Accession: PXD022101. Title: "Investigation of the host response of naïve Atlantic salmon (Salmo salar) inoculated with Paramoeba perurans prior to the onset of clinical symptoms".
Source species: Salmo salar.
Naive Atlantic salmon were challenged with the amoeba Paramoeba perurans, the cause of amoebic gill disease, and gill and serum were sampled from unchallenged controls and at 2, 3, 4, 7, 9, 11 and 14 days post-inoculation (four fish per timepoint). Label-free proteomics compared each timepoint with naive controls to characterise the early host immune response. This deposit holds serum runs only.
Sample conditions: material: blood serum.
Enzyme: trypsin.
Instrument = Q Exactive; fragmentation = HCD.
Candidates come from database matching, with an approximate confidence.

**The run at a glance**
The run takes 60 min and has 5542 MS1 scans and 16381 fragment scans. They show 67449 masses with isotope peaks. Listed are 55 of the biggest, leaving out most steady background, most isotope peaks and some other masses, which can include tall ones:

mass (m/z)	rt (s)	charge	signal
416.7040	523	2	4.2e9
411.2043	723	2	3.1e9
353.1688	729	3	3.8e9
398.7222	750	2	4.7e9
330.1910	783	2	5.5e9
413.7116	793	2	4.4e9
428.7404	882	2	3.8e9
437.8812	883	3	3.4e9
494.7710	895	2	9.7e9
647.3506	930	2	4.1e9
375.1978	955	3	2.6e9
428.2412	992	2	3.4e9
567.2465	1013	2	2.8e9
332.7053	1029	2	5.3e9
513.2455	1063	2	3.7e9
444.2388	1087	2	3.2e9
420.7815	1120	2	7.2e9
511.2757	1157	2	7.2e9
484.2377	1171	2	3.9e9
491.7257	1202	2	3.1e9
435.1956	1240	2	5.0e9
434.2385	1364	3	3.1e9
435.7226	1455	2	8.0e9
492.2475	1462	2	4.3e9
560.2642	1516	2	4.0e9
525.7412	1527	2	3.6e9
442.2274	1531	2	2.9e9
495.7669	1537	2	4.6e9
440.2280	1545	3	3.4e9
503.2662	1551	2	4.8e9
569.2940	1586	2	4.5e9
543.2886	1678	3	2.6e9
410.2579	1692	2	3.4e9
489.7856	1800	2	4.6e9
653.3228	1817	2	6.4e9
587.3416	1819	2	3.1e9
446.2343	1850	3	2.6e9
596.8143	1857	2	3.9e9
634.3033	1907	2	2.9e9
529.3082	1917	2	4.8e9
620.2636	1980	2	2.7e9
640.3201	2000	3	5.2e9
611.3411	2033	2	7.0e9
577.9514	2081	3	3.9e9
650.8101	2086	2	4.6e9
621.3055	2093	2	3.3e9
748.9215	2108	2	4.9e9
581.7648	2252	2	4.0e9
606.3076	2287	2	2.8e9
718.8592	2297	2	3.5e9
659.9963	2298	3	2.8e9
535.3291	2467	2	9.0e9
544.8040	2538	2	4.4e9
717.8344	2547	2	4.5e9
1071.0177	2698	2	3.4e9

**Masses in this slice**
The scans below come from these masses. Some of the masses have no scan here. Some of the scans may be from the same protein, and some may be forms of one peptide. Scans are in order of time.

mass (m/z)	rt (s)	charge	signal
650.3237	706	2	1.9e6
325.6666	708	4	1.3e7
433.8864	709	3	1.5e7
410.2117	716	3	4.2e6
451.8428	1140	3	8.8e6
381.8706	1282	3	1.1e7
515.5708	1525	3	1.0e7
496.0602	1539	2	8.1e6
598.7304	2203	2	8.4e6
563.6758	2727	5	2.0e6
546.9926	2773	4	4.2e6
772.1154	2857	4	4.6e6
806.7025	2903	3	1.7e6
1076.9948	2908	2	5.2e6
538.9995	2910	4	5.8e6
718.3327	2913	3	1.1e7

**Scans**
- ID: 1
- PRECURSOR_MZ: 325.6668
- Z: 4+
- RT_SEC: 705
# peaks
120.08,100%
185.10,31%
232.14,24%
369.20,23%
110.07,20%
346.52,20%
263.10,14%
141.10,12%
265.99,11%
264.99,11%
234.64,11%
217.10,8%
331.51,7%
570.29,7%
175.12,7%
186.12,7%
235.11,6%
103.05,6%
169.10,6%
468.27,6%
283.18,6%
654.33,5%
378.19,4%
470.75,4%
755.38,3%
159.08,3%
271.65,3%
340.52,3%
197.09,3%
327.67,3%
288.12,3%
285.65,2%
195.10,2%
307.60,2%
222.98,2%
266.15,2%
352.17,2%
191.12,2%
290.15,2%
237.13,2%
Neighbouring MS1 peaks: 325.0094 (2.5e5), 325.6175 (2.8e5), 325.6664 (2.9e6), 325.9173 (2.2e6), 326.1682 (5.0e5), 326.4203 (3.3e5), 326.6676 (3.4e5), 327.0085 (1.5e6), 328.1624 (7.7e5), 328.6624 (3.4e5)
What each peak is: y1+ +R (175.12), y2+ +G (232.14), y3+ +H (369.20), y3++ (185.10), y4+ +V (468.27), y4++ (234.64), y6+ +GE (654.33), y6++ (327.67), y7+ +T (755.38), y7++ (378.19), y8++ +K[Carbamidomethyl] (470.75), y9+++ +P (346.52), b2+ +FD (263.10), b6++ (352.17), y5-H2O++ (290.15), a2+ (235.11), internal-TG (159.08), internal-VH (237.13), internal-PK[Carbamidomethyl] (283.18), internal-TGE (288.12), internal-PK[Carbamidomethyl]TGE (570.29), immonium H (110.07), immonium F (120.08)
Peptide: FDPK[Carbamidomethyl]TGEVHGR, 90%
Source protein: Hemopexin (hpxa, A0A1S3PQV6)

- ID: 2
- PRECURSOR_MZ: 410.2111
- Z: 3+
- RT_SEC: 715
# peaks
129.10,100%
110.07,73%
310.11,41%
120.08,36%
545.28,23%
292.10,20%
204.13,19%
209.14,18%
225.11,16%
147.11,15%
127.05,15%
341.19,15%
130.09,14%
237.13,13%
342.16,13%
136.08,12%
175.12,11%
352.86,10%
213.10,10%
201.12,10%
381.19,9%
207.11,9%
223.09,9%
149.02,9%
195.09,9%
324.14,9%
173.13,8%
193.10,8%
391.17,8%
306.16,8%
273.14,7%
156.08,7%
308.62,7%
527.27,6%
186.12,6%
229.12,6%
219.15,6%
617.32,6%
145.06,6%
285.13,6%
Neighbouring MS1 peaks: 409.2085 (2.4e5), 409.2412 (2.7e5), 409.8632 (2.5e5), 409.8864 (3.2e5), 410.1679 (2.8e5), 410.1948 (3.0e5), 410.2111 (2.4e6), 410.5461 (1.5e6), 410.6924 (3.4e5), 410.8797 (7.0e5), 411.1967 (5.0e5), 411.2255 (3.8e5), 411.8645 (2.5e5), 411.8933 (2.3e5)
What each peak is: y1+ +K (147.11), y2+ +G (204.13), y3+ +H (341.19), y5+ +GF (545.28), y5++ (273.14), y9+++ (352.86), b3+ +GDH (310.11), y1-H2O+ (129.10), y1-NH3+ (130.09), y2-H2O+ (186.12), b3-H2O+ (292.10), b4-H2O+ (391.17), a2+ (145.06), internal-HG (195.09), internal-HV-CO (209.14), internal-HV (237.13), internal-FH (285.13), internal-GFH (342.16), immonium H (110.07), immonium F (120.08)
Peptide: GDHVFKGFHGK, 99%
Source protein: Hemopexin (hpxa, A0A1S3PQV6)

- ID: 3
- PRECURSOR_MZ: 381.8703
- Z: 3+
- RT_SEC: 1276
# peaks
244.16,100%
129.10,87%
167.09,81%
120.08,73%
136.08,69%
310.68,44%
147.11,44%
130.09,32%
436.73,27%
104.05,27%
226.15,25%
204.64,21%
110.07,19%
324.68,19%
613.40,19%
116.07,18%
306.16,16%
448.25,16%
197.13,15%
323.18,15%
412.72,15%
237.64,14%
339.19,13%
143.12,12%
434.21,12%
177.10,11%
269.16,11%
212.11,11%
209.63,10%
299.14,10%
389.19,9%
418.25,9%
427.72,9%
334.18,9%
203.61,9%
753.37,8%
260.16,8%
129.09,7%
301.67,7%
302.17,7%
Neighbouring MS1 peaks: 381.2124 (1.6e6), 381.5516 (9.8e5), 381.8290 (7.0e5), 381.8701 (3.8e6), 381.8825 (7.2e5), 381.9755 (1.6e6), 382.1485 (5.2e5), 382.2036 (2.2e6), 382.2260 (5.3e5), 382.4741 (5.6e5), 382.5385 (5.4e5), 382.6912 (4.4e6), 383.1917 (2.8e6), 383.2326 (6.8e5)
What each peak is: y1+ +K (147.11), y2+ +P (244.16), y4+ +GF (448.25), b2+ +HK[Carbamidomethyl] (323.18), b6+ (753.37), y1-H2O+ (129.10), y1-NH3+ (130.09), y2-H2O+ (226.15), b2-NH3+ (306.16), b3-H2O+ (418.25), b3-H2O++ (209.63), immonium M (104.05), immonium H (110.07), immonium F (120.08)
Peptide: HK[Carbamidomethyl]LEMGFPK, 45%; H[Carbamidomethyl]KLEMGFPK, 25%
The site of the modification is ambiguous.
Source protein: Hemopexin (hpxa, A0A1S3PQV6), if the peptide is right

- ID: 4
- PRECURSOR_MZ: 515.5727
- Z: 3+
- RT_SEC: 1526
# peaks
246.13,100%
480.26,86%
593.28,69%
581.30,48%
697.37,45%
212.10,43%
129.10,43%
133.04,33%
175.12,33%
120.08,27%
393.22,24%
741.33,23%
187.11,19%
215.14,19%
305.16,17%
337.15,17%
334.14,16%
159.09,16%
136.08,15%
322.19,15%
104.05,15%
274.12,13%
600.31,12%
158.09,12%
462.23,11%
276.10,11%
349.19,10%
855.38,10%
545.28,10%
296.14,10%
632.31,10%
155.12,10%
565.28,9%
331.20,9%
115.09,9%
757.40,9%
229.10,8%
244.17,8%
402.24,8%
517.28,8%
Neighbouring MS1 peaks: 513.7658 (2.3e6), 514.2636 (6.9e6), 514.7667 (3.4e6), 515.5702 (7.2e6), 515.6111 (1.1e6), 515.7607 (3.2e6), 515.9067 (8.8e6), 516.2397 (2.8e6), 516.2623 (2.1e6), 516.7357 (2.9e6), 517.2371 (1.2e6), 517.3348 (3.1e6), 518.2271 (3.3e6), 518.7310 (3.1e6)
What each peak is: y1+ +R (175.12), y2+ +F (322.19), y3+ +A (393.22), y4+ +S (480.26), y5+ +T (581.30), y6+ +C[Carbamidomethyl] (741.33), y7+ +N (855.38), b4+ (462.23), b5+ +M (593.28), y1-NH3+ (158.09), y2-NH3+ (305.16), b6-NH3++ (337.15), a5+ (565.28), internal-PN (212.10), internal-MP (229.10), internal-FEG (334.14), immonium M (104.05), immonium F (120.08), immonium C(cam) (133.04)
Peptide: KFEGMPNC[Carbamidomethyl]TSAFR, 99%
Source protein: Hemopexin (hpxa, A0A1S3PQV6)

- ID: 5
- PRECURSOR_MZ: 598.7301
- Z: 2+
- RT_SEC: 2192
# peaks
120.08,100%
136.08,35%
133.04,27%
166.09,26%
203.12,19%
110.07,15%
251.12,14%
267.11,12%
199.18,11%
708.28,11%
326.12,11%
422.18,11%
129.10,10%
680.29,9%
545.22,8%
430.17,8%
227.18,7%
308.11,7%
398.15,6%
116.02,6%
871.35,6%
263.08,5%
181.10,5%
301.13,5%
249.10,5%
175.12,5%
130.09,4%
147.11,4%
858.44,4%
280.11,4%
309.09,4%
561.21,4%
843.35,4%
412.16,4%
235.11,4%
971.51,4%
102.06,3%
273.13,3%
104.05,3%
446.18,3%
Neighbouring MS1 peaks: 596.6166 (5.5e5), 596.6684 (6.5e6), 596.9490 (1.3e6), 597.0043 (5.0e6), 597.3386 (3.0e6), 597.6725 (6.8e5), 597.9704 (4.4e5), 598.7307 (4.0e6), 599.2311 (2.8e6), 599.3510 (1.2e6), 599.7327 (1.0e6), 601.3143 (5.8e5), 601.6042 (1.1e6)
What each peak is: y1+ +F (166.09), y2+ +C[Carbamidomethyl] (326.12), b4+ (545.22), b5+ +Y (708.28), b6+ +Y (871.35), y2-H2O+ (308.11), a2+ (251.12), a5+ (680.29), a6+ (843.35), internal-EH-H2O (249.10), internal-EH (267.11), internal-HY-CO (273.13), internal-HY (301.13), internal-MEH (398.15), internal-EHY-H2O (412.16), internal-EHY (430.17), internal-MEHY (561.21), immonium E (102.06), immonium M (104.05), immonium H (110.07), immonium F (120.08), immonium C(cam) (133.04), immonium Y (136.08)
Peptide: FMEHYYC[Carbamidomethyl]F, 95%
Source protein: Hemopexin (hpxa, A0A1S3PQV6)

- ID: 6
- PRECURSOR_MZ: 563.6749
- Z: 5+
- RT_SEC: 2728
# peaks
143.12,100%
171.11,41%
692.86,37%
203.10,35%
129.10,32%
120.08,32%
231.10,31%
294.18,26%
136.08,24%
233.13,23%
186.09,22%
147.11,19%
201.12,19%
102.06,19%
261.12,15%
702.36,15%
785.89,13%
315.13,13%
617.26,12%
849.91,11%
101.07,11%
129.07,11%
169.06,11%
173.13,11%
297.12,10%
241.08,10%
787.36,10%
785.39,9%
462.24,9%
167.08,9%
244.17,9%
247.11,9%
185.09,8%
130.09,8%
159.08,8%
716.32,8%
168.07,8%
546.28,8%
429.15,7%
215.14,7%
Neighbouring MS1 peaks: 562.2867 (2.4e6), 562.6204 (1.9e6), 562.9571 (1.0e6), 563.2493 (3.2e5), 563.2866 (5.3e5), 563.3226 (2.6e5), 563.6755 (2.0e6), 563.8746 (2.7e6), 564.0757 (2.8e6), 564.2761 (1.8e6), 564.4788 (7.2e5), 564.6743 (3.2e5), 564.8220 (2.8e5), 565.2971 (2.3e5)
What each peak is: y1+ +K (147.11), y2+ +F (294.18), y6+ (702.36), y11++ (692.86), y11+++ (462.24), y13++ +GQ (785.39), y14++ +E (849.91), b2+ +GL (171.11), b6+ (617.26), b7+ +V (716.32), b8+ +A (787.36), y1-H2O+ (129.10), y1-NH3+ (130.09), a2+ (143.12), internal-VT-CO (173.13), internal-GQ (186.09), internal-VT (201.12), internal-TE-CO (203.10), internal-TE (231.10), internal-PY-CO (233.13), internal-PY (261.12), internal-EGQ-H2O (297.12), internal-EGQ (315.13), immonium Q (101.07), immonium E (102.06), immonium F (120.08), immonium Y (136.08), y13++ M+1 (785.89)
Peptide: GLEMDAVAVTEEGQPYFFKGDHVFK, 90%
Source protein: Hemopexin (hpxa, A0A1S3PQV6)

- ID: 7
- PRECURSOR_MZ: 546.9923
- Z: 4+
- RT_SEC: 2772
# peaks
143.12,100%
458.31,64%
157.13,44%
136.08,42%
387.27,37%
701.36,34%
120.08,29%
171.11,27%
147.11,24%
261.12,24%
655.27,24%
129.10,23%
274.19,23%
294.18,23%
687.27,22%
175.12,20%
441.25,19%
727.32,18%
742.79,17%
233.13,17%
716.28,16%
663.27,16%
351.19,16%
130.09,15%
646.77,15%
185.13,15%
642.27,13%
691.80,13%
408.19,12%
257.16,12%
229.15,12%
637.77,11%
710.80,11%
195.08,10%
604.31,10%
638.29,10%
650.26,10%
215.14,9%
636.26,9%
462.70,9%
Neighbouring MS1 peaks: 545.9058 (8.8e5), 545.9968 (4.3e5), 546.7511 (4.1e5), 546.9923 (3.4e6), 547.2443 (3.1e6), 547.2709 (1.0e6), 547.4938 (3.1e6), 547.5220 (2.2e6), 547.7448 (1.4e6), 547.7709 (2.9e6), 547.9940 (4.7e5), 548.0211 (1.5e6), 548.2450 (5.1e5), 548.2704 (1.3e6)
Against scan 6, the neutral mass is about 629.40 Da lighter. Recurring here: scan 6's b2+, y1+ and y2+.
What each peak is: y1+ +K (147.11), y2+ +F (294.18), y3+ +F (441.25), y4+ +Y (604.31), y5+ +P (701.36), y5++ (351.19), y10++ (642.27), y11++ +V (691.80), y12++ +A (727.32), b2+ +GL (171.11), y1-H2O+ (129.10), y1-NH3+ (130.09), a2+ (143.12), internal-PY-CO (233.13), internal-PY (261.12), internal-PYF (408.19), immonium F (120.08), immonium Y (136.08)
Peptide: GLEM[Oxidation]DAVAVTEEGQPYFFK with a calcium ion in place of two protons (+37.947 Da) (unlocalised), 90%
Source protein: Hemopexin (hpxa, A0A1S3PQV6)

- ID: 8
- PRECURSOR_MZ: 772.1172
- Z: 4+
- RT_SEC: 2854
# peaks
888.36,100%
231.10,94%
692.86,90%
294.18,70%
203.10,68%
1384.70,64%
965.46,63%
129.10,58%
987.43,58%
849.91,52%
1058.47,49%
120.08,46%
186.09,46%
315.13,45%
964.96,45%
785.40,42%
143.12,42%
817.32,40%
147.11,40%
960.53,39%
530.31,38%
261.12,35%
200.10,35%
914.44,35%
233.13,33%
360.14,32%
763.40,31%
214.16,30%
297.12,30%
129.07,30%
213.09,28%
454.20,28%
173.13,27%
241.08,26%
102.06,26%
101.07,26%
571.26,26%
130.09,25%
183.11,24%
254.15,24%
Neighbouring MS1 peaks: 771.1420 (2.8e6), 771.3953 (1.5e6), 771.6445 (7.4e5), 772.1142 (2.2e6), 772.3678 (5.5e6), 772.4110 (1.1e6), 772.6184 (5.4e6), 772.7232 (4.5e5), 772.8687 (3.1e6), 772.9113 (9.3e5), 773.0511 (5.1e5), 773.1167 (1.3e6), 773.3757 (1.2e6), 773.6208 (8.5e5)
Compared with scan 6, the neutral mass is about 271.10 Da heavier. The peaks in common include scan 6's y1+, y2+, y11++, y13++ and y14++. Moved by the same mass: scan 6's b6+ to 888.36 (b8+ here), b7+ to 987.43 (b9+ here), b8+ to 1058.47 (b10+ here).
What each peak is: y1+ +K (147.11), y2+ +F (294.18), y4+ +HV (530.31), y11+ (1384.70), y11++ (692.86), y13++ +GQ (785.40), y14++ +E (849.91), y15++ +E (914.44), y16++ +T (964.96), b5+ (571.26), b7+ +MD (817.32), b8+ +A (888.36), b9+ +V (987.43), b10+ +A (1058.47), y1-H2O+ (129.10), y1-NH3+ (130.09), internal-GQ (186.09), internal-TE-CO (203.10), internal-TE-H2O (213.09), internal-TE (231.10), internal-PY-CO (233.13), internal-PY (261.12), internal-EGQ-H2O (297.12), internal-EGQ (315.13), internal-TEE (360.14), immonium Q (101.07), immonium E (102.06), immonium F (120.08), y16++ M+1 (965.46)
Peptide: C[Pyro-carbamidomethyl]KGLEMDAVAVTEEGQPYFFKGDHVFK, 70%
Source protein: Hemopexin (hpxa, A0A1S3PQV6), if the peptide is right

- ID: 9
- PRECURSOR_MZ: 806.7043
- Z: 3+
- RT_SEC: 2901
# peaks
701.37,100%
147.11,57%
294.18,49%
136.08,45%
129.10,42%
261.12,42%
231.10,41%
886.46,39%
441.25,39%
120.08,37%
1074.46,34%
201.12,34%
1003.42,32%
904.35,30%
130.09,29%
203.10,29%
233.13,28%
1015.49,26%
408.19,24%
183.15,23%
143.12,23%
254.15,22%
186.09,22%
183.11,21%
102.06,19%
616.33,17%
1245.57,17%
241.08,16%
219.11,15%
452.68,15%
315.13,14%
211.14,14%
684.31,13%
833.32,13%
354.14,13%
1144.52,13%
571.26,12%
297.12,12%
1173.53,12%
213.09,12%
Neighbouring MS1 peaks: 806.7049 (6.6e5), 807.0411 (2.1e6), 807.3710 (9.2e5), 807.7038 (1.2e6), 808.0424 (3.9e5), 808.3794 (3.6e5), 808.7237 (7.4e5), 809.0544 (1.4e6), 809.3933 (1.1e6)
Relative to scan 7, this peptide measures about 233.15 Da heavier. Recurring here: scan 7's y1+, y2+, y3+ and y5+.
What each peak is: y1+ +K (147.11), y2+ +F (294.18), y3+ +F (441.25), y5+ +PY (701.37), y8+ +EGQ (1015.49), y10+ +TE (1245.57), b5+ (571.26), b7+ +M[Oxidation]D (833.32), b8+ +A (904.35), b8++ (452.68), b9+ +V (1003.42), b10+ +A (1074.46), b11+ +V (1173.53), y1-H2O+ (129.10), y1-NH3+ (130.09), internal-VT-H2O (183.11), internal-GQ (186.09), internal-VT (201.12), internal-TE-CO (203.10), internal-TE-H2O (213.09), internal-TE (231.10), internal-PY-CO (233.13), internal-PY (261.12), internal-EGQ-H2O (297.12), internal-EGQ (315.13), internal-PYF (408.19), immonium E (102.06), immonium F (120.08), immonium Y (136.08)
Peptide: C[Pyro-carbamidomethyl]KGLEM[Oxidation]DAVAVTEEGQPYFFK, 70%
Source protein: Hemopexin (hpxa, A0A1S3PQV6), if the peptide is right

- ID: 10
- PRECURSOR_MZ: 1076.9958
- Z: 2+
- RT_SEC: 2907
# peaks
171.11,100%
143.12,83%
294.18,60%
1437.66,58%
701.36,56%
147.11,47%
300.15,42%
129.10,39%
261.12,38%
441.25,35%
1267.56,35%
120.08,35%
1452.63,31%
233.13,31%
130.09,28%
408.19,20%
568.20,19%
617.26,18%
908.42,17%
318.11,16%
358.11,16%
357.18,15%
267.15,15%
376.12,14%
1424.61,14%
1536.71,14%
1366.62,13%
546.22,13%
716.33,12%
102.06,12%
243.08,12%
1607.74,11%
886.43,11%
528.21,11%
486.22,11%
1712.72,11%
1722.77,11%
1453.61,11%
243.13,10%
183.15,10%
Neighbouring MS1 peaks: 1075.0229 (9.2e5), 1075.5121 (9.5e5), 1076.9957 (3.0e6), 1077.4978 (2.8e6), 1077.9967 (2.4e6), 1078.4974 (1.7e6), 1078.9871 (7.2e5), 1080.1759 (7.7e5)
Compared with scan 6, this peptide measures about 661.36 Da lighter. Shared peaks include that scan's b2+, b6+, b7+, y1+ and y2+.
What each peak is: y1+ +K (147.11), y2+ +F (294.18), y3+ +F (441.25), y5+ +PY (701.36), y11+ (1366.62), y12+ +A (1437.66), b2+ +GL (171.11), b3+ +E (300.15), b5+ +MD (546.22), b6+ +A (617.26), b7+ +V (716.33), b9+ +AV (886.43), b12+ +TE[Cation:Na]E (1267.56), b14+ +GQ (1452.63), y1-H2O+ (129.10), y1-NH3+ (130.09), b5-H2O+ (528.21), a2+ (143.12), internal-PY-CO (233.13), internal-LE (243.13), internal-PY (261.12), internal-MDA (318.11), internal-DAVA (357.18), internal-EMD-H2O (358.11), internal-EMD (376.12), internal-PYF (408.19), immonium E (102.06), immonium F (120.08)
Peptide: GLEMDAVAVTEEGQPYFFK with a sodium ion in place of a proton (+21.982 Da) (unlocalised), 90%
Source protein: Hemopexin (hpxa, A0A1S3PQV6)

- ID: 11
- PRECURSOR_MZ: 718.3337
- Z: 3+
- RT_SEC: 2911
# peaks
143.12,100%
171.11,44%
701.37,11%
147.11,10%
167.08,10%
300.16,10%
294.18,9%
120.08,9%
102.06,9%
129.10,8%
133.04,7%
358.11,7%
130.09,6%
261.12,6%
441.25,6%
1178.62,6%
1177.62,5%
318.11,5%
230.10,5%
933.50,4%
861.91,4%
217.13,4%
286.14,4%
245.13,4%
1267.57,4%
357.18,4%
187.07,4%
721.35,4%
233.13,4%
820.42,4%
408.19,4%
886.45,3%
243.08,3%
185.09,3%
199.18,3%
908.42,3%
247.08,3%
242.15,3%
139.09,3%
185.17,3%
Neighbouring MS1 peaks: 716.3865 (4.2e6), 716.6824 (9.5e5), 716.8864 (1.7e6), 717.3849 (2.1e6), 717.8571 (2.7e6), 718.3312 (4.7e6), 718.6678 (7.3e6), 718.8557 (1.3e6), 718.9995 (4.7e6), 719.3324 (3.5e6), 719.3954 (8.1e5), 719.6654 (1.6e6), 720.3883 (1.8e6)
The same neutral mass as scan 10, at another charge and at about the same time. Shared peaks include scan 10's b2+, b3+, y1+, y2+, y3+ and y5+.
What each peak is: y1+ +K (147.11), y2+ +F (294.18), y3+ +F (441.25), y5+ +PY (701.37), y15++ (861.91), b2+ +GL (171.11), b3+ +E (300.16), y1-H2O+ (129.10), y1-NH3+ (130.09), a2+ (143.12), internal-DA (187.07), internal-PY-CO (233.13), internal-AVA (242.15), internal-MD (247.08), internal-PY (261.12), internal-DAV (286.14), internal-MDA (318.11), internal-DAVA (357.18), internal-PYF (408.19), immonium E (102.06), immonium F (120.08)
Peptide: GLEMDAVAVTEEGQPYFFK + a sodium ion in place of a proton (+21.982 Da) (site open), 90%
Source protein: Hemopexin (hpxa, A0A1S3PQV6)

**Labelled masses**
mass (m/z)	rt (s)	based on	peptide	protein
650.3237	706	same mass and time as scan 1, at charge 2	FDPK[Carbamidomethyl]TGEVHGR	hpxa
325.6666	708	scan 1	FDPK[Carbamidomethyl]TGEVHGR	hpxa
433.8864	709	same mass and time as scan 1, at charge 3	FDPK[Carbamidomethyl]TGEVHGR	hpxa
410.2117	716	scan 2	GDHVFKGFHGK	hpxa
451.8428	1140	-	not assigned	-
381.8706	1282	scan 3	HK[Carbamidomethyl]LEMGFPK (only a guess)	hpxa, if the peptide is right
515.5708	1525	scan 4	KFEGMPNC[Carbamidomethyl]TSAFR	hpxa
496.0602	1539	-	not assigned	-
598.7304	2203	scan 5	FMEHYYC[Carbamidomethyl]F	hpxa
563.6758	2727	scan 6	GLEMDAVAVTEEGQPYFFKGDHVFK	hpxa
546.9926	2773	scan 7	GLEM[Oxidation]DAVAVTEEGQPYFFK plus a calcium ion in place of two protons (+37.947 Da), site not determined	hpxa
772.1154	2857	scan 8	C[Pyro-carbamidomethyl]KGLEMDAVAVTEEGQPYFFKGDHVFK (uncertain)	hpxa, if the peptide is right
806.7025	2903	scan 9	C[Pyro-carbamidomethyl]KGLEM[Oxidation]DAVAVTEEGQPYFFK (uncertain)	hpxa, if the peptide is right
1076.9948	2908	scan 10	GLEMDAVAVTEEGQPYFFK with a sodium ion in place of a proton (+21.982 Da) (unlocalised)	hpxa
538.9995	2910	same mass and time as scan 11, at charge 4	GLEMDAVAVTEEGQPYFFK with a sodium ion in place of a proton (+21.982 Da); the site is not settled	hpxa
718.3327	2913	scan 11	GLEMDAVAVTEEGQPYFFK with a sodium ion in place of a proton (+21.982 Da); the site is not settled	hpxa

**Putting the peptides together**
- Scans 1, 2, 4, 5, 6, 7, 10 and 11: 6 peptides of Hemopexin (hpxa, A0A1S3PQV6). These scans cover residues 54-83, 194-214 and 222-232 of its 448 residues. Scans 3, 8 and 9 may belong here too.